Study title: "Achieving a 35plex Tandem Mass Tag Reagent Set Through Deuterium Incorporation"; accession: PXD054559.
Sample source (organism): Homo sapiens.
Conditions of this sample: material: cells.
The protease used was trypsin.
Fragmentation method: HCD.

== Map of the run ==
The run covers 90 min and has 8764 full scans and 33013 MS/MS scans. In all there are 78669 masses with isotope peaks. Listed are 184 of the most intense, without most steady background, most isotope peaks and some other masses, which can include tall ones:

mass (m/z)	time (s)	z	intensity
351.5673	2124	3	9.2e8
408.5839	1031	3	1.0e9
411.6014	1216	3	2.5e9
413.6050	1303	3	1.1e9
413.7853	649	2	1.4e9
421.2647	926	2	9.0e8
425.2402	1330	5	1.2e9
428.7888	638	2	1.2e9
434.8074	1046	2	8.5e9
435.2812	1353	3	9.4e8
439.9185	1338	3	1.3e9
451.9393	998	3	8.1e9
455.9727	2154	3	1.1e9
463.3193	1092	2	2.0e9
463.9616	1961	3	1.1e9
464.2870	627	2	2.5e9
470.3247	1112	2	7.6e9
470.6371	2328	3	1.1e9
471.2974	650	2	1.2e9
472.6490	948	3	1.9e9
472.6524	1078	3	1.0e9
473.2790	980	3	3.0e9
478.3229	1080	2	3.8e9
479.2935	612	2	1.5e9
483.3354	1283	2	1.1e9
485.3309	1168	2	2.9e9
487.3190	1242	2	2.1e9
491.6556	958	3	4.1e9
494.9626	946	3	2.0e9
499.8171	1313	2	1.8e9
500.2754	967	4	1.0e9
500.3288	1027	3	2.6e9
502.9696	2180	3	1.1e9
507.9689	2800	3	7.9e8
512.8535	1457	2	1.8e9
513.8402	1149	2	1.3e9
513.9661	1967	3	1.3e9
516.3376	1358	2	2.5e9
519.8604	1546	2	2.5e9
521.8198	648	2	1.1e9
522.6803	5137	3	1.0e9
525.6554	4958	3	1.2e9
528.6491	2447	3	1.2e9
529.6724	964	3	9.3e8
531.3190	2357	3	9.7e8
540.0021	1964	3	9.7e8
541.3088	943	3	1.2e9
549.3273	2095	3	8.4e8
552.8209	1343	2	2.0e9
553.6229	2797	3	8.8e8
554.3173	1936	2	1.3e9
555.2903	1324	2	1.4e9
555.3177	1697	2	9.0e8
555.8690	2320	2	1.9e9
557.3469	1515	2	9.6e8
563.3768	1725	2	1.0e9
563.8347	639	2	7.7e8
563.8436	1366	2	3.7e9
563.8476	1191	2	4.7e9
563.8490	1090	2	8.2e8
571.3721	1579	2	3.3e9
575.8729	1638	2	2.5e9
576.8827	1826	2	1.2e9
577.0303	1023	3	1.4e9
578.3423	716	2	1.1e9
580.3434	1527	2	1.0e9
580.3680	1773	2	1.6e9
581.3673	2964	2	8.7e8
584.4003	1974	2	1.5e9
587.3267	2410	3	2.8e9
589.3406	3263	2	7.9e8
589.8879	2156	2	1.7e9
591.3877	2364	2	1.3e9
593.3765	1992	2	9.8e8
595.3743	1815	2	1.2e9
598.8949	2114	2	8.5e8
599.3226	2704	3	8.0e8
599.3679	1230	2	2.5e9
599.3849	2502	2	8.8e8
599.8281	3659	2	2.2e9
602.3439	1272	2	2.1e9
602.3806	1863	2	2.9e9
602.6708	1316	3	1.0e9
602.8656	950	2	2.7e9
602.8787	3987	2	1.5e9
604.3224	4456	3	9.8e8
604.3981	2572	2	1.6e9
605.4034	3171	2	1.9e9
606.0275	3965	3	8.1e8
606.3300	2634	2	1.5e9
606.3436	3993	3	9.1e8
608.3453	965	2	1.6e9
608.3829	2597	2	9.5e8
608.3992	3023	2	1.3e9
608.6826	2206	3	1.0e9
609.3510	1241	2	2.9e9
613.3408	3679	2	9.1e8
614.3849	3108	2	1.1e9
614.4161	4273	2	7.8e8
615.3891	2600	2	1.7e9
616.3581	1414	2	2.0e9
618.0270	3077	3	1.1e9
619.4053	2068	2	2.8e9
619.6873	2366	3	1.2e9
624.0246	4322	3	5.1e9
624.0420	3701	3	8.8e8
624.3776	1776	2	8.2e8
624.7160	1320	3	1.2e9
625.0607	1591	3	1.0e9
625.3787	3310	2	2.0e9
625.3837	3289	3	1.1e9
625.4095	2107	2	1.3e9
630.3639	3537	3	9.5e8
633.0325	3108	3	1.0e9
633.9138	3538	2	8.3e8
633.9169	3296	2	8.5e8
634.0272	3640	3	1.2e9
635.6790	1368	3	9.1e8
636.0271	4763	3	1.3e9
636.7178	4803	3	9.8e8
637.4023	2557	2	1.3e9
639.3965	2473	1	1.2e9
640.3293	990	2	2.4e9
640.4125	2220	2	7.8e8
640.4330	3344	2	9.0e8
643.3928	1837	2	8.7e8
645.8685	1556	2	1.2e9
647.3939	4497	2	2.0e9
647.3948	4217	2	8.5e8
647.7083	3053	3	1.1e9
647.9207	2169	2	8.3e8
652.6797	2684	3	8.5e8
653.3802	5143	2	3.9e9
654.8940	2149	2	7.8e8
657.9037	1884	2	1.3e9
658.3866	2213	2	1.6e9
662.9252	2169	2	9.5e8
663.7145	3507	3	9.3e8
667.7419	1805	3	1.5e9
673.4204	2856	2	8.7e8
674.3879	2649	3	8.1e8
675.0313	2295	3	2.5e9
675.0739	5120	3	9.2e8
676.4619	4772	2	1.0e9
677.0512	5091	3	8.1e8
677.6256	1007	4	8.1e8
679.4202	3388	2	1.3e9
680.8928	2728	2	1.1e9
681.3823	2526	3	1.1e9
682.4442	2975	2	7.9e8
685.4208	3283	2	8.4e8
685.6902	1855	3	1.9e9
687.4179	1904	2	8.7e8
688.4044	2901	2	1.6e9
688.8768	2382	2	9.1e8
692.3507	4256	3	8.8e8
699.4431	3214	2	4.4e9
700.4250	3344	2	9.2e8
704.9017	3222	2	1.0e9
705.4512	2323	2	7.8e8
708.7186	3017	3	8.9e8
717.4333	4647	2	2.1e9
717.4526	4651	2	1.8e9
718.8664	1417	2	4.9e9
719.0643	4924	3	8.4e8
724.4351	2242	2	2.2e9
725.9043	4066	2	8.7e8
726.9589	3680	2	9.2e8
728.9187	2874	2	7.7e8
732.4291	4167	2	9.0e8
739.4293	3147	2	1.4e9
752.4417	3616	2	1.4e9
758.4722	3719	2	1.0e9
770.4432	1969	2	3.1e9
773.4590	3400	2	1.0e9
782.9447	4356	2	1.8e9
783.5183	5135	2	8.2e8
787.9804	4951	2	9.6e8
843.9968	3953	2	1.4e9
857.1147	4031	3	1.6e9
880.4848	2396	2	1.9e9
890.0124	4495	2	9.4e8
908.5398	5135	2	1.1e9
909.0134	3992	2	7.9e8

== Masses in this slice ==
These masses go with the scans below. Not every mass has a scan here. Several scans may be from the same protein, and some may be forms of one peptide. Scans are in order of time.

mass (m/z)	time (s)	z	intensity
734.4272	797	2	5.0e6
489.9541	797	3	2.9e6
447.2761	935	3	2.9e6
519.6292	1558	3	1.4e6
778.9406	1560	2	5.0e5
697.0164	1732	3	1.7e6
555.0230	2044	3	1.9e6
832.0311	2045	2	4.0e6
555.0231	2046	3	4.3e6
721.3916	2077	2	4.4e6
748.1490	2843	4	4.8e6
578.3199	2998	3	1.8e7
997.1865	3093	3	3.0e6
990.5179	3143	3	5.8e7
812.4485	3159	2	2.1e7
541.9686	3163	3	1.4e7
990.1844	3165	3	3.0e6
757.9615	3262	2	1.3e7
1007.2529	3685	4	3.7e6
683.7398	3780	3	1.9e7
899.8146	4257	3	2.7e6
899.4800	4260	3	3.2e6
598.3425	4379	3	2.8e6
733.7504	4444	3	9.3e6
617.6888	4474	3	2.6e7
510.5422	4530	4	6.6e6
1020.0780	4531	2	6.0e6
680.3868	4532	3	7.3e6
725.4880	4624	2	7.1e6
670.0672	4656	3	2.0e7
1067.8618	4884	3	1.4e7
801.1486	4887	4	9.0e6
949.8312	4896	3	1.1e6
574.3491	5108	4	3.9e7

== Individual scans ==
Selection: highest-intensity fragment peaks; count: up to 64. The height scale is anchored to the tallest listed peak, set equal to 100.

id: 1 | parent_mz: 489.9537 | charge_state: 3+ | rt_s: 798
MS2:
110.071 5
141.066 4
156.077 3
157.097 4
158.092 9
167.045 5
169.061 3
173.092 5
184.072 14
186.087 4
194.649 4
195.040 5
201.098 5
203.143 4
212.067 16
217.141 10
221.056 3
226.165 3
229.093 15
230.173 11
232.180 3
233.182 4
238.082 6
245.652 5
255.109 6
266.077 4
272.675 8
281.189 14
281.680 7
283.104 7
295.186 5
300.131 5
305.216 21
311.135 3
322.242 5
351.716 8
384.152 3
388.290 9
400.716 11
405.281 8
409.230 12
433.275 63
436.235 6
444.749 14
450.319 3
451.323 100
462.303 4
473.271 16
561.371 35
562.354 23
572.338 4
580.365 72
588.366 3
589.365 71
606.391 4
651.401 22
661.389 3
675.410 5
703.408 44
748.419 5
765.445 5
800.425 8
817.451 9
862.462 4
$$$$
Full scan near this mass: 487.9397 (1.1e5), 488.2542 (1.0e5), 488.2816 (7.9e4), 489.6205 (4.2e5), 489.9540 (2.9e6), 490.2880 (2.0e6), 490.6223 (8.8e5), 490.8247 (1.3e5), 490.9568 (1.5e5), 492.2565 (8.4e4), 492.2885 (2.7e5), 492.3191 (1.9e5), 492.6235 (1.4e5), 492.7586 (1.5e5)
Potential peptides:
1. [TMTpro]-QGVNNAEK[TMTpro] 0.99
Protein: Glutaminase kidney isoform, mitochondrial (GLS, O94925)
Peak assignments: 451.323 y1+; 226.165 y1++; 580.365 y2+; 651.401 y3+; 765.445 y4+; 433.275 b1+; 589.365 b3+; 703.408 b4+; 817.451 b5+; 562.354 y2-H2O+; 281.680 y2-H2O++; 748.419 y4-NH3+; 862.462 y5-NH3+; 473.271 b2-NH3+; 572.338 b3-NH3+; 800.425 b5-NH3+; 405.281 a1+; 462.303 a2+; 561.371 a3+; 675.410 a4+; 157.097 internal-GV; 158.092 internal-NA-CO; 186.087 internal-NA; 201.098 internal-NN-CO; 229.093 internal-NN; 300.131 internal-NNA; 305.216 tag ion

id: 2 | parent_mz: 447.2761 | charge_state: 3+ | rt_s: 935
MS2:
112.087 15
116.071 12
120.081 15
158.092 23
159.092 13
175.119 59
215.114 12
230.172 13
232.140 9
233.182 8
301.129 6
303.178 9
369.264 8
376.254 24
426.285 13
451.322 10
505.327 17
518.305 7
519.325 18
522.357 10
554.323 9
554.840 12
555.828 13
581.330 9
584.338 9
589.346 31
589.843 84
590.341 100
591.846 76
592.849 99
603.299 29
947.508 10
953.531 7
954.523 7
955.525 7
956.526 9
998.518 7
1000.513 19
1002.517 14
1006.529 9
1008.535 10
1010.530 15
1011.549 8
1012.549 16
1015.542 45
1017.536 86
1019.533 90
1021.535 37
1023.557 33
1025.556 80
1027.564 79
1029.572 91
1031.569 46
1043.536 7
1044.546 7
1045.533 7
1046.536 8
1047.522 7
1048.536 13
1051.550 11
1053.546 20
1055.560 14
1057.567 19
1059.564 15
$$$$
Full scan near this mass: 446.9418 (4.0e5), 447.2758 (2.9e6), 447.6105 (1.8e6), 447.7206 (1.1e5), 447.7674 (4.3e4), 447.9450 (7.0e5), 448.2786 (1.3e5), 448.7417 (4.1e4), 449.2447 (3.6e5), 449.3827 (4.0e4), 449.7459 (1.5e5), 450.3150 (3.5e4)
Potential peptides:
1. [TMTpro]-K[TMTpro]GGWAGR 0.90
Protein: Large ribosomal subunit protein uL2m (MRPL2, Q5T653)
Peak assignments: 175.119 y1+; 232.140 y2+; 303.178 y3+; 603.299 y6+; 369.264 b1++; 426.285 b3++; 519.325 b4++; 554.840 b5++; 158.092 y1-NH3+; 215.114 y2-NH3+; 112.087 immonium R-NH3; 159.092 immonium W

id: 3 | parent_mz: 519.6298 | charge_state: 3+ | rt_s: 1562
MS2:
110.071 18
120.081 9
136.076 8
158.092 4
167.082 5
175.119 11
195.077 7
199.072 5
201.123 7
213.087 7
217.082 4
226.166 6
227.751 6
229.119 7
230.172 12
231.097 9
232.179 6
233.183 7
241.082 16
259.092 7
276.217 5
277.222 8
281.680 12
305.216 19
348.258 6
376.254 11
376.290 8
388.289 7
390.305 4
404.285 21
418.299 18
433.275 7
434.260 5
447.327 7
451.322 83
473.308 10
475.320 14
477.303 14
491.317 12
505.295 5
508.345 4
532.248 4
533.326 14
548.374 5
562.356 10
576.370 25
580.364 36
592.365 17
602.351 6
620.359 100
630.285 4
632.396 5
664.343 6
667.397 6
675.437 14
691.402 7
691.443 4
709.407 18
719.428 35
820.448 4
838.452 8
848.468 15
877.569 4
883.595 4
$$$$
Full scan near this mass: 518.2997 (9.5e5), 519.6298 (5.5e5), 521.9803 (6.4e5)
Potential peptides:
1. [TMTpro]-VSEVEEEK[TMTpro] 0.99
Protein: U4/U6.U5 tri-snRNP-associated protein 1 (SART1, O43290)
Peak assignments: 451.322 y1+; 226.166 y1++; 580.364 y2+; 709.407 y3+; 838.452 y4+; 404.285 b1+; 491.317 b2+; 620.359 b3+; 719.428 b4+; 848.468 b5+; 562.356 y2-H2O+; 281.680 y2-H2O++; 691.402 y3-H2O+; 820.448 y4-H2O+; 473.308 b2-H2O+; 602.351 b3-H2O+; 376.290 a1+; 592.365 a3+; 199.072 internal-SE-H2O; 201.123 internal-EV-CO; 217.082 internal-SE; 229.119 internal-EV; 231.097 internal-EE-CO; 241.082 internal-EE-H2O; 259.092 internal-EE; 305.216 tag ion

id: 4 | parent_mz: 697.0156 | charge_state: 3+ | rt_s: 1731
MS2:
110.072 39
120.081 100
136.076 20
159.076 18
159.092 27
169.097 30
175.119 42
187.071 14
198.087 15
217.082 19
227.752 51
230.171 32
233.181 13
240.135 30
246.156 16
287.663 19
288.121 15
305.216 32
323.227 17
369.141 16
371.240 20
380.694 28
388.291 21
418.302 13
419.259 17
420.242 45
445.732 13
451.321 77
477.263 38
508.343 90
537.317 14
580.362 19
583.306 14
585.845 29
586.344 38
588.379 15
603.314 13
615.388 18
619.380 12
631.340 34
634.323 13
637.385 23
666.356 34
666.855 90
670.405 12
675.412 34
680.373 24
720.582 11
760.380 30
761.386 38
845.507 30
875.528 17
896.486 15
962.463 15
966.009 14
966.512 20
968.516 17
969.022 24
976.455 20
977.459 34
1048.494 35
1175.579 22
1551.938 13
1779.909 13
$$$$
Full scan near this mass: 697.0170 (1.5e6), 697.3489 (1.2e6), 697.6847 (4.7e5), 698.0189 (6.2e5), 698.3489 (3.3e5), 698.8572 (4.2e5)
Potential peptides:
1. [TMTpro]-DGPGETDAFGNSEGK[TMTpro] 0.99
Protein: Glutaminase kidney isoform, mitochondrial (GLS, O94925)
Peak assignments: 451.321 y1+; 508.343 y2+; 637.385 y3+; 420.242 b1+; 477.263 b2+; 631.340 b4+; 760.380 b5+; 976.455 b7+; 619.380 y3-H2O+; 288.121 internal-GET; 120.081 immonium F; 305.216 tag ion

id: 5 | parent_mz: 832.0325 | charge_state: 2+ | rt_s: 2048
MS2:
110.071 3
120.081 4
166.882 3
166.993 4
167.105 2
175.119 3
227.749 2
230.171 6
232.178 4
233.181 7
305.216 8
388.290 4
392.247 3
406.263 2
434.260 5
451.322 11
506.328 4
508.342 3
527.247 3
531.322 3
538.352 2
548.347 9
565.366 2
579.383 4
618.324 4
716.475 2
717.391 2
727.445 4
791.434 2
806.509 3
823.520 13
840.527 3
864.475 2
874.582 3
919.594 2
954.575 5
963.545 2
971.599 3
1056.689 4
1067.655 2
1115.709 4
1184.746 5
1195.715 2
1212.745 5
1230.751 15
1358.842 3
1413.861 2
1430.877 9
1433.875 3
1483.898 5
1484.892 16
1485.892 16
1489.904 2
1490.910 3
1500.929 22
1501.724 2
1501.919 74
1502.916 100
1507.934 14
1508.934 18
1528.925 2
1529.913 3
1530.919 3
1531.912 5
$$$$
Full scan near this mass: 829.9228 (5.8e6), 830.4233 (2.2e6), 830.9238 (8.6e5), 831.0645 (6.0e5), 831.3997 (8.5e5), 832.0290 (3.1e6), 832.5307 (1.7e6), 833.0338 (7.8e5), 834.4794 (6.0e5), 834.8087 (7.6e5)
Potential peptides:
1. [TMTpro]-SRPVINIQK[TMTpro] 0.99
Protein: Integrin alpha-6 (ITGA6, P23229)
Peak assignments: 451.322 y1+; 579.383 y2+; 806.509 y4+; 919.594 y5+; 1115.709 y7+; 392.247 b1+; 548.347 b2+; 971.599 b6+; 1212.745 b8+; 531.322 b2-NH3+; 727.445 b4-NH3+; 840.527 b5-NH3+; 954.575 b6-NH3+; 1067.655 b7-NH3+; 1195.715 b8-NH3+; 1184.746 a8+; 823.520 precursor-NH3++; 305.216 tag ion

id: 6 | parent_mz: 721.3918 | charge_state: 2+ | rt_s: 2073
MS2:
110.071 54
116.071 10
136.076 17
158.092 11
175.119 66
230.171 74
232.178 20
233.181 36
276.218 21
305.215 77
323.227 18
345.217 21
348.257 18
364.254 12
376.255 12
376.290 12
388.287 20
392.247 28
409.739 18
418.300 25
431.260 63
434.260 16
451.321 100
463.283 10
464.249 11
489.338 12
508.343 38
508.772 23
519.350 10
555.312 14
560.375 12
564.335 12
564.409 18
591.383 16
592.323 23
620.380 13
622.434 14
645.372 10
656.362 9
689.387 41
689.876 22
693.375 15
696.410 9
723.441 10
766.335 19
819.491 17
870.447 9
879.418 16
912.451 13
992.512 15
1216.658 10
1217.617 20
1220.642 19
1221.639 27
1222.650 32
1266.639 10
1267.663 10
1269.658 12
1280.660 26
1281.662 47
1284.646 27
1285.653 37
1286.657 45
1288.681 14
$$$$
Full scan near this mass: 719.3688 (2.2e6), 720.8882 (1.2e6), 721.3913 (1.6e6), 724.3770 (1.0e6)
Potential peptides: not identified

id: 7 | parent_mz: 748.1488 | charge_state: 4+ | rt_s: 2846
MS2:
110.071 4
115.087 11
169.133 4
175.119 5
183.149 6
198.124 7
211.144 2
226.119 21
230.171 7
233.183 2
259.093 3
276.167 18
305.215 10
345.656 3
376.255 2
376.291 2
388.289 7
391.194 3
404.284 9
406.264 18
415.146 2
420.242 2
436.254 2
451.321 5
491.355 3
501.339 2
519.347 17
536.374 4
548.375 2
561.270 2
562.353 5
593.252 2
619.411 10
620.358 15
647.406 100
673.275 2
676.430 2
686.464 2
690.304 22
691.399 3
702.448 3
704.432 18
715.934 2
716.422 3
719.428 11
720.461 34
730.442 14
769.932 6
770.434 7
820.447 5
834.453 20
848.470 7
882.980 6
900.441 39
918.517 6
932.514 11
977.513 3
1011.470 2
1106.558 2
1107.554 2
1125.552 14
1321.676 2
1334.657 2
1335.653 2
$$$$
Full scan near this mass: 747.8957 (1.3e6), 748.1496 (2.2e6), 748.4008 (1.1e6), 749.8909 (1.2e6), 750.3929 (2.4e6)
Potential peptides:
1. [TMTpro]-VSEVEEEK[TMTpro]EPVPQPLPSDDTR isolated at M+1 0.99
Protein: U4/U6.U5 tri-snRNP-associated protein 1 (SART1, O43290)
Peak assignments: 175.119 y1+; 276.167 y2+; 391.194 y3+; 593.252 y5+; 690.304 y6+; 345.656 y6++; 900.441 y8+; 1125.552 y10+; 1321.676 y12+; 404.284 b1+; 620.358 b3+; 719.428 b4+; 848.470 b5+; 977.513 b6+; 1106.558 b7+; 769.932 b8++; 834.453 b9++; 882.980 b10++; 932.514 b11++; 673.275 y6-NH3+; 1011.470 y9-NH3+; 1107.554 y10-H2O+; 376.291 a1+; 415.146 internal-PSDD; 436.254 internal-PQPL; 691.399 internal-EEK[TMTpro]; 305.215 tag ion; 770.434 b8++ isotope

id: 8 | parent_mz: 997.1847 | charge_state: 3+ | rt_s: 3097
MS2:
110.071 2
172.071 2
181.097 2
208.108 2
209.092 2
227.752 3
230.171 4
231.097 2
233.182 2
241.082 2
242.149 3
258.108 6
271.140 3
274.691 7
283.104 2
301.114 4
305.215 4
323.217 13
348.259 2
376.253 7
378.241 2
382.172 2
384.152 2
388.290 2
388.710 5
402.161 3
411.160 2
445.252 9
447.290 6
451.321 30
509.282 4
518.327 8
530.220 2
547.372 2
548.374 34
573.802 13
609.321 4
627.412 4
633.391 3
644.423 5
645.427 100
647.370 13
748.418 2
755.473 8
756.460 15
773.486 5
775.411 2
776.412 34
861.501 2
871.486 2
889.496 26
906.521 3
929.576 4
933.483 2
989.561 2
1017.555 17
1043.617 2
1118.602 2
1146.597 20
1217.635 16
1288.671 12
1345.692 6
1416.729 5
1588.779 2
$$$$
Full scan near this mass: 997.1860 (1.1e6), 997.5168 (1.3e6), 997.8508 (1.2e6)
Potential peptides:
1. [TMTpro]-AAAEELQEAAGAGDGATENGVQPPK[TMTpro] 0.99
Protein: Ribosome production factor 1 (RPF1, Q9H9Y2)
Peak assignments: 451.321 y1+; 548.374 y2+; 274.691 y2++; 645.427 y3+; 323.217 y3++; 773.486 y4+; 929.576 y6+; 1043.617 y7+; 376.253 b1+; 447.290 b2+; 518.327 b3+; 647.370 b4+; 776.412 b5+; 889.496 b6+; 1017.555 b7+; 1146.597 b8+; 1217.635 b9+; 1288.671 b10+; 1345.692 b11+; 1416.729 b12+; 1588.779 b14+; 627.412 y3-H2O+; 755.473 y4-H2O+; 756.460 y4-NH3+; 871.486 b6-H2O+; 348.259 a1+; 748.418 a5+; 861.501 a6+; 989.561 a7+; 1118.602 a8+; 172.071 internal-NG; 231.097 internal-TE; 242.149 internal-LQ; 258.108 internal-QE; 271.140 internal-NGV; 283.104 internal-ENG-H2O; 301.114 internal-ENG; 402.161 internal-TENG; 305.215 tag ion

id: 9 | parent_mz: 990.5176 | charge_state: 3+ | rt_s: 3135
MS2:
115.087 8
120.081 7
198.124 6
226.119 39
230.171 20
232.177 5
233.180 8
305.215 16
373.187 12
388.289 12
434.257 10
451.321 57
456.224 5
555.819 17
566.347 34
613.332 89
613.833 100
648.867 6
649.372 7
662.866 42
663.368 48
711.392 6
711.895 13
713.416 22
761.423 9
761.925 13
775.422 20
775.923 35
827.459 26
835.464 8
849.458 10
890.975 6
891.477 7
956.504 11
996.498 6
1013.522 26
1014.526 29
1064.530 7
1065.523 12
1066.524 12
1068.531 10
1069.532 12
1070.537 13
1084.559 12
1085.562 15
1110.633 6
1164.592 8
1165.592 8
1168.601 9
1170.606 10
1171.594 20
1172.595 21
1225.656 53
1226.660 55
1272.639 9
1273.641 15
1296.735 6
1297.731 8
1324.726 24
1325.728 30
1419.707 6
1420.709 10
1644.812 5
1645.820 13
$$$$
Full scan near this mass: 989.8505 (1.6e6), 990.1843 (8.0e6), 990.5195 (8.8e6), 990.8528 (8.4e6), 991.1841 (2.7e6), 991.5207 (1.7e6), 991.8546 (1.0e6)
Potential peptides:
1. [TMTpro]-EK[TMTpro]EDDVPQFTSAGENFDK[TMTpro] isolated at M+1 0.90
Protein: Cytosol aminopeptidase (LAP3, P28838)
Peak assignments: 451.321 y1+; 566.347 y2+; 713.416 y3+; 827.459 y4+; 956.504 y5+; 1013.522 y6+; 1084.559 y7+; 1171.594 y8+; 1272.639 y9+; 1419.707 y10+; 1644.812 y12+; 434.257 b1+; 1110.633 b4+; 555.819 b4++; 1225.656 b5+; 613.332 b5++; 1324.726 b6+; 662.866 b6++; 711.392 b7++; 775.422 b8++; 996.498 y6-NH3+; 890.975 b10-NH3++; 1296.735 a6+; 198.124 internal-PQ-CO; 226.119 internal-PQ; 373.187 internal-PQF; 120.081 immonium F; 305.215 tag ion; 613.833 b5++ isotope; 663.368 b6++ isotope; 711.895 b7++ isotope; 775.923 b8++ isotope; 891.477 b10-NH3++ isotope; 1014.526 y6+ isotope; 1085.562 y7+ isotope; 1172.595 y8+ isotope; 1226.660 b5+ isotope; 1273.641 y9+ isotope; 1297.731 a6+ isotope; 1325.728 b6+ isotope; 1420.709 y10+ isotope; 1645.820 y12+ isotope

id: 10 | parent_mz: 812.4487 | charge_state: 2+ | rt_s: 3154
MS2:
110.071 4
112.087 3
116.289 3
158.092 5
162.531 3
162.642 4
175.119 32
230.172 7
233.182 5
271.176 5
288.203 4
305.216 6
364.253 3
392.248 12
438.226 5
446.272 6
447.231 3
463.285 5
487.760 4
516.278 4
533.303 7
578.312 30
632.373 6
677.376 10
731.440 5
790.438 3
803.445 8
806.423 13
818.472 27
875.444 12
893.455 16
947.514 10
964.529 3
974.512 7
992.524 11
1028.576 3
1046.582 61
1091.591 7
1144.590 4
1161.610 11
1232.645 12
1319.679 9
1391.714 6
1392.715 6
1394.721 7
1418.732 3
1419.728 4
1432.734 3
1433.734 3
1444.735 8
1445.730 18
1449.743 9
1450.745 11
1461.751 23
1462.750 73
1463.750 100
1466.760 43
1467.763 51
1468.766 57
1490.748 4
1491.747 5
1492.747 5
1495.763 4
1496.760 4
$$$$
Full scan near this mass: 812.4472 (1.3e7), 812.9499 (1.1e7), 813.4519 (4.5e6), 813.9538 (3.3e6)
Potential peptides:
1. [TMTpro]-SADVESVVSGTLR 0.99
Protein: Delta-1-pyrroline-5-carboxylate dehydrogenase, mitochondrial (ALDH4A1, P30038)
Peak assignments: 175.119 y1+; 288.203 y2+; 446.272 y4+; 533.303 y5+; 632.373 y6+; 731.440 y7+; 818.472 y8+; 947.514 y9+; 1046.582 y10+; 1161.610 y11+; 1232.645 y12+; 392.248 b1+; 463.285 b2+; 578.312 b3+; 677.376 b4+; 806.423 b5+; 893.455 b6+; 992.524 b7+; 1091.591 b8+; 158.092 y1-NH3+; 271.176 y2-NH3+; 516.278 y5-NH3+; 1028.576 y10-H2O+; 1144.590 y11-NH3+; 875.444 b6-H2O+; 974.512 b7-H2O+; 364.253 a1+; 964.529 a7+; 803.445 precursor-H2O++; 112.087 immonium R-NH3; 305.216 tag ion

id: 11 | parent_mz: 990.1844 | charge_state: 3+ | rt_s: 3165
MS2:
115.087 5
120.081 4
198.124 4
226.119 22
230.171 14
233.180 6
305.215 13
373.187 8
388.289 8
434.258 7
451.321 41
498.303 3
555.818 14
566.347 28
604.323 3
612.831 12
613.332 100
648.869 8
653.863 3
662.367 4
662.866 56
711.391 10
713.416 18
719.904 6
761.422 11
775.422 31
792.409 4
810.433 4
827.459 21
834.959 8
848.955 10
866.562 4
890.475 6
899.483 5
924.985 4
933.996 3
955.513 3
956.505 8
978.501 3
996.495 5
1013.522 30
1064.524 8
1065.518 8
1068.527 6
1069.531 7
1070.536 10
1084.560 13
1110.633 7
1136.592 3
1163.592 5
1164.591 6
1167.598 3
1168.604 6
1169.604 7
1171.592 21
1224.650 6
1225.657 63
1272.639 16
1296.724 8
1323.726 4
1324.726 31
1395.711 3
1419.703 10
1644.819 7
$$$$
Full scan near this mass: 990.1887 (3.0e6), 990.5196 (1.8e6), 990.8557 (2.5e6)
Potential peptides:
1. [TMTpro]-EK[TMTpro]EDDVPQFTSAGENFDK[TMTpro] 0.99
Protein: Cytosol aminopeptidase (LAP3, P28838)
Peak assignments: 451.321 y1+; 566.347 y2+; 713.416 y3+; 827.459 y4+; 956.505 y5+; 1013.522 y6+; 1084.560 y7+; 1171.592 y8+; 1272.639 y9+; 1419.703 y10+; 1644.819 y12+; 434.258 b1+; 866.562 b2+; 498.303 b3++; 1110.633 b4+; 555.818 b4++; 1225.657 b5+; 613.332 b5++; 1324.726 b6+; 662.866 b6++; 711.391 b7++; 775.422 b8++; 848.955 b9++; 899.483 b10++; 810.433 y4-NH3+; 996.495 y6-NH3+; 604.323 b5-H2O++; 653.863 b6-H2O++; 890.475 b10-H2O++; 933.996 b11-H2O++; 1296.724 a6+; 198.124 internal-PQ-CO; 226.119 internal-PQ; 373.187 internal-PQF; 792.409 internal-K[TMTpro]EDD; 120.081 immonium F; 305.215 tag ion

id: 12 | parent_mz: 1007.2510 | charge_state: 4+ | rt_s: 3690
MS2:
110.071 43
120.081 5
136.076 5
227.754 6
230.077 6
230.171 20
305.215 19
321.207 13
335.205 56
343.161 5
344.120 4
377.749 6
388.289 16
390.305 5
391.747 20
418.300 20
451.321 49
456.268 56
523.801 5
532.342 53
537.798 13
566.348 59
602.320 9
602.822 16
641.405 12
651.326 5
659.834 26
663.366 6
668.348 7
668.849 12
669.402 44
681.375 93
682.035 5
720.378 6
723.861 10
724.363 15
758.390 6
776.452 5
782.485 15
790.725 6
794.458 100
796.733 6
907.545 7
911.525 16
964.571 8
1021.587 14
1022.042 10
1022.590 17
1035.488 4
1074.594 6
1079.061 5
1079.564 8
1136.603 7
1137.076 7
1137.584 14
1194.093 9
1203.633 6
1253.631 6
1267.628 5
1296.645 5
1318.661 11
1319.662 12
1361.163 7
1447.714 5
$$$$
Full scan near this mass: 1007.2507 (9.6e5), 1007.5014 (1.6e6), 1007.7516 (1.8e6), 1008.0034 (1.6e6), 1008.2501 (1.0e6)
Potential peptides:
1. [TMTpro]-INHLEYEDQYK[TMTpro]DDNFGEGNDGGILDDK[TMTpro] 0.99
Protein: Double-strand-break repair protein rad21 homolog (RAD21, O60216)
Peak assignments: 451.321 y1+; 566.348 y2+; 681.375 y3+; 794.458 y4+; 907.545 y5+; 964.571 y6+; 1021.587 y7+; 418.300 b1+; 532.342 b2+; 669.402 b3+; 335.205 b3++; 782.485 b4+; 391.747 b4++; 911.525 b5+; 456.268 b5++; 1074.594 b6+; 537.798 b6++; 1203.633 b7+; 602.320 b7++; 1318.661 b8+; 659.834 b8++; 723.861 b9++; 1079.061 b12++; 663.366 y3-H2O+; 776.452 y4-H2O+; 651.326 b8-NH3++; 390.305 a1+; 641.405 a3+; 230.077 internal-DN; 343.161 internal-DGGI; 344.120 internal-GNDG; 110.071 immonium H; 120.081 immonium F; 136.076 immonium Y; 305.215 tag ion; 724.363 b9++ isotope; 1022.590 y7+ isotope; 1079.564 b12++ isotope; 1319.662 b8+ isotope

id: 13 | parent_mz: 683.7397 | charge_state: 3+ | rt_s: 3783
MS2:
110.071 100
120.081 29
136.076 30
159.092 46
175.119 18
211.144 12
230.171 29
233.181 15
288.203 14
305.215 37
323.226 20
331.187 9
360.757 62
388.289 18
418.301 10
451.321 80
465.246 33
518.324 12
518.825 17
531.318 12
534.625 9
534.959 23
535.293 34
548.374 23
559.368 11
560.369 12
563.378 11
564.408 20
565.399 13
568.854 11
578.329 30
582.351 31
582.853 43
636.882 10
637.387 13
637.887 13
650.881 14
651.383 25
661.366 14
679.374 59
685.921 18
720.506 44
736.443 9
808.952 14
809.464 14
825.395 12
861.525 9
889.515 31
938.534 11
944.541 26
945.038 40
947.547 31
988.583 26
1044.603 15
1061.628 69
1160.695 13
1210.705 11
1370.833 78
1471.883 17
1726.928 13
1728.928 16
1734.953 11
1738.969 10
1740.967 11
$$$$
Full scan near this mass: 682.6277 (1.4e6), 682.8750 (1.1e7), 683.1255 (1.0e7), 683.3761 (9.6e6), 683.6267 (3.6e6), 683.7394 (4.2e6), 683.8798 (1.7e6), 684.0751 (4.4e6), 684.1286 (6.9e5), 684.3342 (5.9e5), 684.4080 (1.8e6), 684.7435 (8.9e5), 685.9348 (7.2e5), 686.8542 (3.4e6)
Potential peptides:
1. [TMTpro]-C[Carbamidomethyl]LTPLVPEDLRK[TMTpro] 0.99
Protein: Double-strand-break repair protein rad21 homolog (RAD21, O60216)
Peak assignments: 451.321 y1+; 720.506 y3+; 360.757 y3++; 1061.628 y6+; 531.318 y6++; 1160.695 y7+; 1370.833 y9+; 685.921 y9++; 1471.883 y10+; 736.443 y10++; 465.246 b1+; 578.329 b2+; 679.374 b3+; 889.515 b5+; 988.583 b6+; 947.547 y5-NH3+; 1044.603 y6-NH3+; 661.366 b3-H2O+; 651.383 a3+; 861.525 a5+; 211.144 internal-PL; 305.215 tag ion

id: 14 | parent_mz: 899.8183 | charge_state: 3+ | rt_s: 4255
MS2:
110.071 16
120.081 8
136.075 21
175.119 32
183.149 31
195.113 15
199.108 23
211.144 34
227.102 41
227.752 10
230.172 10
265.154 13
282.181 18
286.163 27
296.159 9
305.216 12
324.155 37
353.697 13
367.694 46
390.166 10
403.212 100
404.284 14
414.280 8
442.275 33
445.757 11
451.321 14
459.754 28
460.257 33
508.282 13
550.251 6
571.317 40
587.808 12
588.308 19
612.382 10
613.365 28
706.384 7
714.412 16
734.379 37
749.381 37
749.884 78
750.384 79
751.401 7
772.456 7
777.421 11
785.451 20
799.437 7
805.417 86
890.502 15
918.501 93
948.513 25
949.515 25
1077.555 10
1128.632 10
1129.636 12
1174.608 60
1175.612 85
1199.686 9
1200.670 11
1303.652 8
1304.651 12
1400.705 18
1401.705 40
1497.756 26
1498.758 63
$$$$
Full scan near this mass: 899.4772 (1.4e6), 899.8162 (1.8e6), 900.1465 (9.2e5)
Potential peptides:
1. [TMTpro]-HEYALPLAPPEPEYATPIVER isolated at M+1 0.99
Protein: Discoidin, CUB and LCCL domain-containing protein 1 (DCBLD1, Q8N8Z6)
Peak assignments: 175.119 y1+; 613.365 y5+; 714.412 y6+; 785.451 y7+; 948.513 y8+; 1077.555 y9+; 1174.608 y10+; 587.808 y10++; 1303.652 y11+; 1400.705 y12+; 1497.756 y13+; 749.381 y13++; 442.275 b1+; 571.317 b2+; 286.163 b2++; 734.379 b3+; 367.694 b3++; 805.417 b4+; 403.212 b4++; 918.501 b5+; 459.754 b5++; 508.282 b6++; 1128.632 b7+; 1199.686 b8+; 414.280 a1+; 706.384 a3+; 777.421 a4+; 890.502 a5+; 183.149 internal-LP-CO; 195.113 internal-PP; 199.108 internal-TP; 211.144 internal-LP; 227.102 internal-PE; 282.181 internal-ALP; 324.155 internal-PPE; 390.166 internal-PEY; 550.251 internal-PPEPE; 110.071 immonium H; 136.075 immonium Y; 305.216 tag ion; 460.257 b5++ isotope; 588.308 y10++ isotope; 749.884 y13++ isotope; 750.384 y13++ 2nd isotope; 949.515 y8+ isotope; 1129.636 b7+ isotope; 1175.612 y10+ isotope; 1304.651 y11+ isotope; 1401.705 y12+ isotope; 1498.758 y13+ isotope

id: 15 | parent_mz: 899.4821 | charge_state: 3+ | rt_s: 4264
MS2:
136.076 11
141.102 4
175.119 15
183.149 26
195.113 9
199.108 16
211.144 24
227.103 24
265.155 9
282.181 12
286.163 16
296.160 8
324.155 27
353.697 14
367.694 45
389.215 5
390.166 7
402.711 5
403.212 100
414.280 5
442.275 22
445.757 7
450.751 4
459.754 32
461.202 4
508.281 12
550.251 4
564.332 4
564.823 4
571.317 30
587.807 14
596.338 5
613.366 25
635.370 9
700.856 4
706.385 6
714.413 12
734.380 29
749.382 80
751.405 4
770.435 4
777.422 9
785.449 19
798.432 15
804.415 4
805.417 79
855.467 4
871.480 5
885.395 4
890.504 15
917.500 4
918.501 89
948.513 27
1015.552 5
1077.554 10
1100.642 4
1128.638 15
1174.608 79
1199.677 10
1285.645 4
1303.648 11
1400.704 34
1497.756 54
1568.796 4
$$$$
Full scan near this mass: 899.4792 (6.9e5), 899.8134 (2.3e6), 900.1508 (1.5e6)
Potential peptides:
1. [TMTpro]-HEYALPLAPPEPEYATPIVER 0.99
Protein: Discoidin, CUB and LCCL domain-containing protein 1 (DCBLD1, Q8N8Z6)
Peak assignments: 175.119 y1+; 613.366 y5+; 714.413 y6+; 785.449 y7+; 948.513 y8+; 1077.554 y9+; 1174.608 y10+; 587.807 y10++; 1303.648 y11+; 1400.704 y12+; 700.856 y12++; 1497.756 y13+; 749.382 y13++; 1568.796 y14+; 442.275 b1+; 571.317 b2+; 286.163 b2++; 734.380 b3+; 367.694 b3++; 805.417 b4+; 403.212 b4++; 918.501 b5+; 459.754 b5++; 1015.552 b6+; 508.281 b6++; 1128.638 b7+; 564.823 b7++; 1199.677 b8+; 596.338 y5-NH3+; 1285.645 y11-H2O+; 450.751 b5-H2O++; 414.280 a1+; 706.385 a3+; 777.422 a4+; 890.504 a5+; 1100.642 a7+; 183.149 internal-LP-CO; 195.113 internal-PP; 199.108 internal-TP; 211.144 internal-LP; 227.103 internal-PE; 282.181 internal-ALP; 324.155 internal-PPE; 390.166 internal-PEY; 461.202 internal-PEYA; 550.251 internal-PPEPE; 136.076 immonium Y

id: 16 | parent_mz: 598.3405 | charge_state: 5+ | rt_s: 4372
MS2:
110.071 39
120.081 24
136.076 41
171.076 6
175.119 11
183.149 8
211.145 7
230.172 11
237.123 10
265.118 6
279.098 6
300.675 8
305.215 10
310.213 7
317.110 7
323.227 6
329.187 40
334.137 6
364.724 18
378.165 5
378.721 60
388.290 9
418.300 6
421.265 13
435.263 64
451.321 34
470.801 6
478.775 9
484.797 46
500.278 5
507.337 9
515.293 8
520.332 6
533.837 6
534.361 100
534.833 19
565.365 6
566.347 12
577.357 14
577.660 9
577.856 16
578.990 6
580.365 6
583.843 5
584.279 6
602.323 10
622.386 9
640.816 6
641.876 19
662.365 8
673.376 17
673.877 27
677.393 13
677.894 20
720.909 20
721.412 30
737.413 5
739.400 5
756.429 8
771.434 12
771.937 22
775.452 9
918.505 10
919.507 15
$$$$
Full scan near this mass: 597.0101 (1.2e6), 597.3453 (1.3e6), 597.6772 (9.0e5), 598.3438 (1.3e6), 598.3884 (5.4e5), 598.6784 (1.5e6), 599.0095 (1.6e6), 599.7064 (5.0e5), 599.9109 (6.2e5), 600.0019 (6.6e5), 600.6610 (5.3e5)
Potential peptides:
1. [TMTpro]-GTHGVIVVYDVTSAESFVNVK[TMTpro]R isolated at M+2 0.99
Protein: Ras-related protein Rab-35 (RAB35, Q15286)
Peak assignments: 175.119 y1+; 533.837 y6++; 577.357 y7++; 641.876 y8++; 677.393 y9++; 720.909 y10++; 771.434 y11++; 300.675 b3++; 329.187 b4++; 756.429 b5+; 378.721 b5++; 435.263 b6++; 484.797 b7++; 673.376 b10++; 279.098 internal-YD; 378.165 internal-VYD; 110.071 immonium H; 120.081 immonium F; 136.076 immonium Y; 305.215 tag ion; 577.856 y7++ isotope; 673.877 b10++ isotope; 677.894 y9++ isotope; 721.412 y10++ isotope; 771.937 y11++ isotope

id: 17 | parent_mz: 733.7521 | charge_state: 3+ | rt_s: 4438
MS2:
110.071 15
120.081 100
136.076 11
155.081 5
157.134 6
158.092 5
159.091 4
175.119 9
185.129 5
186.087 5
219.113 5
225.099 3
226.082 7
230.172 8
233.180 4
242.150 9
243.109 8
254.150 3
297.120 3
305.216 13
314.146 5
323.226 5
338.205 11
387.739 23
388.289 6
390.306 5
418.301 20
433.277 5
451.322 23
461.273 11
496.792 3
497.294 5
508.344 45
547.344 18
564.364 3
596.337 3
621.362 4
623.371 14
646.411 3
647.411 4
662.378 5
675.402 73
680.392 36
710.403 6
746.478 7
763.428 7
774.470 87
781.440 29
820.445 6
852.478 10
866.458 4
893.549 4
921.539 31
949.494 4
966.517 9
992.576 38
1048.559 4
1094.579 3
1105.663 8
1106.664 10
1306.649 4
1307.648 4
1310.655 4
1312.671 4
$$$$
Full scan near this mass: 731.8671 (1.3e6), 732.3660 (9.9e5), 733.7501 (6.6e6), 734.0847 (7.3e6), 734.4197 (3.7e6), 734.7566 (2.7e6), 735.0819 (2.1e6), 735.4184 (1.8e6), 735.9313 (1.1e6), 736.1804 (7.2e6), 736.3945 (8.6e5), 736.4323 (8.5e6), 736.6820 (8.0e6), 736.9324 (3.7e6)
Potential peptides:
1. [TMTpro]-IEQVFALQNATGDGK[TMTpro] 0.99
Protein: Histone-lysine N-methyltransferase NSD3 (NSD3, Q9BZ95)
Peak assignments: 451.322 y1+; 508.344 y2+; 623.371 y3+; 680.392 y4+; 781.440 y5+; 852.478 y6+; 966.517 y7+; 1094.579 y8+; 418.301 b1+; 547.344 b2+; 675.402 b3+; 774.470 b4+; 921.539 b5+; 992.576 b6+; 1105.663 b7+; 662.378 y4-H2O+; 763.428 y5-H2O+; 949.494 y7-NH3+; 390.306 a1+; 647.411 a3+; 746.478 a4+; 893.549 a5+; 157.134 internal-AL-CO; 158.092 internal-NA-CO; 185.129 internal-AL; 186.087 internal-NA; 219.113 internal-FA; 242.150 internal-LQ; 243.109 internal-QN; 314.146 internal-QNA; 120.081 immonium F; 305.216 tag ion; 1106.664 b7+ isotope

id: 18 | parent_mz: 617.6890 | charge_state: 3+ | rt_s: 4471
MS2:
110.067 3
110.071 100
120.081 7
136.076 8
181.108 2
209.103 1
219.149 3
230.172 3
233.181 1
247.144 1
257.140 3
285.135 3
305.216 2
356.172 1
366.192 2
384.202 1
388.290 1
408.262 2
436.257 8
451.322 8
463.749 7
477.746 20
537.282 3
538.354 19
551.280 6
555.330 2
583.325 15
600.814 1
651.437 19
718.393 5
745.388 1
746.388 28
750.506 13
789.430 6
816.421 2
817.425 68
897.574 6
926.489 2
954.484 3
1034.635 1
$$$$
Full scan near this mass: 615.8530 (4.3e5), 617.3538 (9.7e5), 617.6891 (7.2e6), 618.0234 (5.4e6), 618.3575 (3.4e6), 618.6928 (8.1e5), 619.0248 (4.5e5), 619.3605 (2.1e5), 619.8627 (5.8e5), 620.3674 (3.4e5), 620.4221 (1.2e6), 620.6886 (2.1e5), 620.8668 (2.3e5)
Potential peptides:
1. [TMTpro]-MFYAHFVLSK[TMTpro] 0.99
Protein: Double-strand-break repair protein rad21 homolog (RAD21, O60216)
Peak assignments: 451.322 y1+; 538.354 y2+; 651.437 y3+; 750.506 y4+; 897.574 y5+; 1034.635 y6+; 436.257 b1+; 583.325 b2+; 746.388 b3+; 817.425 b4+; 954.484 b5+; 477.746 b5++; 551.280 b6++; 600.814 b7++; 408.262 a1+; 555.330 a2+; 718.393 a3+; 789.430 a4+; 926.489 a5+; 181.108 internal-AH-CO; 209.103 internal-AH; 219.149 internal-FV-CO; 247.144 internal-FV; 257.140 internal-HF-CO; 285.135 internal-HF; 356.172 internal-AHF; 384.202 internal-HFV; 110.071 immonium H; 120.081 immonium F; 136.076 immonium Y; 305.216 tag ion

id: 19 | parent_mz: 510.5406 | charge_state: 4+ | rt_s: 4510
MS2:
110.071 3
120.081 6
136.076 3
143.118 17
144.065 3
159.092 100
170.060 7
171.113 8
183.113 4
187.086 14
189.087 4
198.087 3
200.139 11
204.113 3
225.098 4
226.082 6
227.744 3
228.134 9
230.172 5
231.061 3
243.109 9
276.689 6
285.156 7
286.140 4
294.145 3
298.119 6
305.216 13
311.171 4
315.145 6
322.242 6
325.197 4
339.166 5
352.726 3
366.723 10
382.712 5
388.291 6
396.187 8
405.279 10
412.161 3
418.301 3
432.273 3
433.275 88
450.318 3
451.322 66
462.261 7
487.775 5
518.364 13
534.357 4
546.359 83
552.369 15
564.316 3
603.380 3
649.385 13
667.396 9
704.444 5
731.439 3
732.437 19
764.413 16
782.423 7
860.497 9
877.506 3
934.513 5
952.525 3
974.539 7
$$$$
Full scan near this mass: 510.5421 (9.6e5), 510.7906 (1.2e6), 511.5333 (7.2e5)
Potential peptides:
1. [TMTpro]-QIWQNLGLDDTK[TMTpro] 0.99
Protein: Alanine--tRNA ligase, cytoplasmic (AARS1, P49588)
Peak assignments: 451.322 y1+; 552.369 y2+; 276.689 y2++; 667.396 y3+; 782.423 y4+; 952.525 y6+; 433.275 b1+; 546.359 b2+; 732.437 b3+; 860.497 b4+; 974.539 b5+; 534.357 y2-H2O+; 649.385 y3-H2O+; 325.197 y3-H2O++; 764.413 y4-H2O+; 382.712 y4-H2O++; 934.513 y6-H2O+; 405.279 a1+; 518.364 a2+; 704.444 a3+; 143.118 internal-LG-CO; 171.113 internal-LG; 200.139 internal-NL-CO; 228.134 internal-NL; 231.061 internal-DD; 243.109 internal-QN; 285.156 internal-NLG; 286.140 internal-GLD; 315.145 internal-WQ; 159.092 immonium W; 305.216 tag ion

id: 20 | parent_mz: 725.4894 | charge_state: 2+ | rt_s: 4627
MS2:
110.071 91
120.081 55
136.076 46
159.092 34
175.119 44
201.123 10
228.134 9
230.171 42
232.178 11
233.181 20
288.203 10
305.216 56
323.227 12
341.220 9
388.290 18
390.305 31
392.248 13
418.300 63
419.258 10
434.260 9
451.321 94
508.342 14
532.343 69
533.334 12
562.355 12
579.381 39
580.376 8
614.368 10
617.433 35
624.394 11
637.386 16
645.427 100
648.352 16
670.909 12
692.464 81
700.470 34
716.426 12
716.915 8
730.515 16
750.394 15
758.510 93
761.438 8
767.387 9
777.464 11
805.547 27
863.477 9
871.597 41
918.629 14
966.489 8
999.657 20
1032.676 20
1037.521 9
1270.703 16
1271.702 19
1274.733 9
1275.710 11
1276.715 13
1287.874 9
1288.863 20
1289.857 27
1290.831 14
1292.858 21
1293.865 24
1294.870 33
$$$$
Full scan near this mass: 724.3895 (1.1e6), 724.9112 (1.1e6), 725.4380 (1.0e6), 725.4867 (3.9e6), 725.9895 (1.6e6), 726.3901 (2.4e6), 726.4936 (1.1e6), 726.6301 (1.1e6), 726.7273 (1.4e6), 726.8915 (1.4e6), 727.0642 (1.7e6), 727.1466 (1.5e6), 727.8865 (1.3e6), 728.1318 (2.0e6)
Potential peptides:
1. [TMTpro]-LNLILQK[TMTpro] 0.98
Protein: Uncharacterized protein KIAA0930 (KIAA0930, Q6ICG6) (or a close relative)
Peak assignments: 451.321 y1+; 579.381 y2+; 692.464 y3+; 805.547 y4+; 918.629 y5+; 1032.676 y6+; 418.300 b1+; 532.343 b2+; 645.427 b3+; 758.510 b4+; 871.597 b5+; 999.657 b6+; 562.355 y2-NH3+; 390.305 a1+; 617.433 a3+; 730.515 a4+; 228.134 internal-NL; 341.220 internal-NLI; 305.216 tag ion

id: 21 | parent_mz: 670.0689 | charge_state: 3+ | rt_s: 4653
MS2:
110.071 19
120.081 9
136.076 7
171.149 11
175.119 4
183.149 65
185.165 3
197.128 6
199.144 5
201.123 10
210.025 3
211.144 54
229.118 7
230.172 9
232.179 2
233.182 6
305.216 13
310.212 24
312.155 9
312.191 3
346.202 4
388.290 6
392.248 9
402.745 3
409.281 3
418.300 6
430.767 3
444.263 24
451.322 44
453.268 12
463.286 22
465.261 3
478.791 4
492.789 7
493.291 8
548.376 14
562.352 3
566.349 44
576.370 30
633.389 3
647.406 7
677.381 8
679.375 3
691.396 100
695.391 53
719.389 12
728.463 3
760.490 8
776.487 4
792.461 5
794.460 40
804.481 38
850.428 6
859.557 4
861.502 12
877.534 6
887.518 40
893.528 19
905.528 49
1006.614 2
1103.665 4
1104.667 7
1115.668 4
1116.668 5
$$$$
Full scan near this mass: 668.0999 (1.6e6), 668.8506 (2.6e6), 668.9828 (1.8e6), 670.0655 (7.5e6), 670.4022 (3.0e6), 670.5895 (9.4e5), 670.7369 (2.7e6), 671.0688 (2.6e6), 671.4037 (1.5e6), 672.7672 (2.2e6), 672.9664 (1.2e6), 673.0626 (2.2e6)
Potential peptides:
1. [TMTpro]-SAIDLTPIVVEDK[TMTpro] 0.99
Protein: Chromodomain-helicase-DNA-binding protein 4 (CHD4, Q14839)
Peak assignments: 451.322 y1+; 566.349 y2+; 695.391 y3+; 794.460 y4+; 893.528 y5+; 1006.614 y6+; 1103.665 y7+; 392.248 b1+; 463.286 b2+; 576.370 b3+; 691.396 b4+; 804.481 b5+; 905.528 b6+; 1115.668 b8+; 677.381 y3-H2O+; 887.518 b6-H2O+; 548.376 a3+; 776.487 a5+; 877.534 a6+; 171.149 internal-VV-CO; 183.149 internal-PI-CO; 199.144 internal-VV; 201.123 internal-ID-CO; 211.144 internal-PI; 229.118 internal-ID; 310.212 internal-PIV; 312.191 internal-LTP; 409.281 internal-PIVV; 305.216 tag ion; 1116.668 b8+ isotope

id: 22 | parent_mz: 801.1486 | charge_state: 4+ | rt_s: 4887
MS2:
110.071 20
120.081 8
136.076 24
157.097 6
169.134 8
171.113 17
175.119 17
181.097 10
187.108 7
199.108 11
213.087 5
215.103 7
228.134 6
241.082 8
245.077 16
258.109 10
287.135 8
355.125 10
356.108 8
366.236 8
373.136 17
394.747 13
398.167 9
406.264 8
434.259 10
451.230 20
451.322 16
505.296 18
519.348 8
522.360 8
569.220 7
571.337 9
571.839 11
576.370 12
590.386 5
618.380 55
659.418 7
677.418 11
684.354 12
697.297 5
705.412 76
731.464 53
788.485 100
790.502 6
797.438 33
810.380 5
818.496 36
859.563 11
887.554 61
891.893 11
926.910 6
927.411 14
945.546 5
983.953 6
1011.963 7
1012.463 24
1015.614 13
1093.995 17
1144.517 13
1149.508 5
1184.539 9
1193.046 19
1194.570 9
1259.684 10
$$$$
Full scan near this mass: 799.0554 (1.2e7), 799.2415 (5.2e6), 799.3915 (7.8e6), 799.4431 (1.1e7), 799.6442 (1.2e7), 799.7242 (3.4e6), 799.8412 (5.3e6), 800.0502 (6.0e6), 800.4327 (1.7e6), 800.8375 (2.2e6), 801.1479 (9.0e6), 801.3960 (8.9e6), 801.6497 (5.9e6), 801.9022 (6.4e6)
Potential peptides:
1. [TMTpro]-TLGEIPTYGLAGNREEQEELMDFER 0.90
Protein: U4/U6.U5 tri-snRNP-associated protein 1 (SART1, O43290)
Peak assignments: 175.119 y1+; 451.230 y3+; 697.297 y5+; 810.380 y6+; 926.910 y15++; 1011.963 y17++; 406.264 b1+; 519.348 b2+; 576.370 b3+; 705.412 b4+; 818.496 b5+; 287.135 y2-NH3+; 677.418 a4+; 790.502 a5+; 120.081 immonium F; 136.076 immonium Y

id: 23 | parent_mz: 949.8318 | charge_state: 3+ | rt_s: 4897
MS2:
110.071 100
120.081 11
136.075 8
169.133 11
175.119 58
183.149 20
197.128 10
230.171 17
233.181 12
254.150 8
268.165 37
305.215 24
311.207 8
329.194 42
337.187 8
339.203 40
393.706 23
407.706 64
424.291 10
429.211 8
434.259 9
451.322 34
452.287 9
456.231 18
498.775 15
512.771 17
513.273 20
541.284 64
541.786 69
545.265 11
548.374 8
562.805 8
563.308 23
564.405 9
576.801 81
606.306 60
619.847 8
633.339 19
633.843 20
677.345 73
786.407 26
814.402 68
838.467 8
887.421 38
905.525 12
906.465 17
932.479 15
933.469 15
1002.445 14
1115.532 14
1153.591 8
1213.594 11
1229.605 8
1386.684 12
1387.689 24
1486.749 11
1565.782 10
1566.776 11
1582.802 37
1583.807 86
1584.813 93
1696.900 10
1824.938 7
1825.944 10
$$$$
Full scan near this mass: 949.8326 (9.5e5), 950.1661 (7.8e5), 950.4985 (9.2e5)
Potential peptides:
1. [TMTpro]-EGDAHPLGALPVGTLIN[Deamidated]NVESEPGR 0.98
Protein: Large ribosomal subunit protein uL2m (MRPL2, Q5T653)
Peak assignments: 175.119 y1+; 329.194 y3+; 545.265 y5+; 887.421 y8+; 1002.445 y9+; 1115.532 y10+; 1386.684 y13+; 1582.802 y15+; 434.259 b1+; 606.306 b3+; 677.345 b4+; 814.402 b5+; 407.706 b5++; 456.231 b6++; 512.771 b7++; 541.284 b8++; 576.801 b9++; 633.339 b10++; 1565.782 y15-NH3+; 786.407 a5+; 169.133 internal-PV-CO; 197.128 internal-PV; 254.150 internal-PVG; 268.165 internal-PLG; 339.203 internal-PLGA; 452.287 internal-PLGAL; 110.071 immonium H; 305.215 tag ion; 513.273 b7++ isotope; 541.786 b8++ isotope; 633.843 b10++ isotope; 1566.776 y15-NH3+ isotope

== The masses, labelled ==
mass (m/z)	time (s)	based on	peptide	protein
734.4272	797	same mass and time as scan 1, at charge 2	[TMTpro]-QGVNNAEK[TMTpro]	GLS
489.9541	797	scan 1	[TMTpro]-QGVNNAEK[TMTpro]	GLS
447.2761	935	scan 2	[TMTpro]-K[TMTpro]GGWAGR	MRPL2
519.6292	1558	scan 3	[TMTpro]-VSEVEEEK[TMTpro]	SART1
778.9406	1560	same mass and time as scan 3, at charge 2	[TMTpro]-VSEVEEEK[TMTpro]	SART1
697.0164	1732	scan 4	[TMTpro]-DGPGETDAFGNSEGK[TMTpro]	GLS
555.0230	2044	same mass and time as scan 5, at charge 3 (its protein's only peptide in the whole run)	[TMTpro]-SRPVINIQK[TMTpro]	ITGA6 (rests on one peptide)
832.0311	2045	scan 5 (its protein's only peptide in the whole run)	[TMTpro]-SRPVINIQK[TMTpro]	ITGA6 (rests on one peptide)
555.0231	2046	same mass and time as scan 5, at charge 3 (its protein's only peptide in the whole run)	[TMTpro]-SRPVINIQK[TMTpro]	ITGA6 (rests on one peptide)
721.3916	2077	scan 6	unknown	-
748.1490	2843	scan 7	[TMTpro]-VSEVEEEK[TMTpro]EPVPQPLPSDDTR isolated at M+1	SART1
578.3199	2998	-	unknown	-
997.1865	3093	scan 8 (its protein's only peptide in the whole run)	[TMTpro]-AAAEELQEAAGAGDGATENGVQPPK[TMTpro]	RPF1 (rests on one peptide)
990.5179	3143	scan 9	[TMTpro]-EK[TMTpro]EDDVPQFTSAGENFDK[TMTpro] isolated at M+1	LAP3
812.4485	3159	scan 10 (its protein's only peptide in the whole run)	[TMTpro]-SADVESVVSGTLR	ALDH4A1 (rests on one peptide)
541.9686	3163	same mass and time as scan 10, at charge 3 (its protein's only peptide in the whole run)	[TMTpro]-SADVESVVSGTLR	ALDH4A1 (rests on one peptide)
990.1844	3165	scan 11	[TMTpro]-EK[TMTpro]EDDVPQFTSAGENFDK[TMTpro]	LAP3
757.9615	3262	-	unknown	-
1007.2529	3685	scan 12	[TMTpro]-INHLEYEDQYK[TMTpro]DDNFGEGNDGGILDDK[TMTpro]	RAD21
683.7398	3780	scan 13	[TMTpro]-C[Carbamidomethyl]LTPLVPEDLRK[TMTpro]	RAD21
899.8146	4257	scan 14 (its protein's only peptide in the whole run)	[TMTpro]-HEYALPLAPPEPEYATPIVER isolated at M+1	DCBLD1 (rests on one peptide)
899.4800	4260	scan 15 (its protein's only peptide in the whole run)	[TMTpro]-HEYALPLAPPEPEYATPIVER	DCBLD1 (rests on one peptide)
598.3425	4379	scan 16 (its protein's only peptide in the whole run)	[TMTpro]-GTHGVIVVYDVTSAESFVNVK[TMTpro]R isolated at M+2	RAB35 (rests on one peptide)
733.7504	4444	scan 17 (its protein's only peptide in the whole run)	[TMTpro]-IEQVFALQNATGDGK[TMTpro]	NSD3 (rests on one peptide)
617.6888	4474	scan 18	[TMTpro]-MFYAHFVLSK[TMTpro]	RAD21
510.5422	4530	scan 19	[TMTpro]-QIWQNLGLDDTK[TMTpro]	AARS1
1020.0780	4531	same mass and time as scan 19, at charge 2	[TMTpro]-QIWQNLGLDDTK[TMTpro]	AARS1
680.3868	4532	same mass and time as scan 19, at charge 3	[TMTpro]-QIWQNLGLDDTK[TMTpro]	AARS1
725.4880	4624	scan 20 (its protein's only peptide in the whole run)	[TMTpro]-LNLILQK[TMTpro]	KIAA0930 (or a close relative) (rests on one peptide)
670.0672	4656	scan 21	[TMTpro]-SAIDLTPIVVEDK[TMTpro]	CHD4
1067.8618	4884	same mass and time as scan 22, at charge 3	[TMTpro]-TLGEIPTYGLAGNREEQEELMDFER	SART1
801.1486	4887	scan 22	[TMTpro]-TLGEIPTYGLAGNREEQEELMDFER	SART1
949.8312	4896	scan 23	[TMTpro]-EGDAHPLGALPVGTLIN[Deamidated]NVESEPGR	MRPL2
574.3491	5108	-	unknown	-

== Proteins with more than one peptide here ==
- Scans 1 and 4: 2 peptides of Glutaminase kidney isoform, mitochondrial (GLS, O94925). These scans cover residues 107-121 and 347-354 of its 669 residues.
- Scans 2 and 23: 2 peptides of Large ribosomal subunit protein uL2m (MRPL2, Q5T653). These scans cover residues 178-202 and 278-284 of its 305 residues.
- Scans 3, 7 and 22: 3 peptides of U4/U6.U5 tri-snRNP-associated protein 1 (SART1, O43290). These scans cover residues 447-467 and 562-586 of its 800 residues.
- Scans 12, 13 and 18: 3 peptides of Double-strand-break repair protein rad21 homolog (RAD21, O60216). These scans cover residues 1-10, 206-232 and 392-403 of its 631 residues.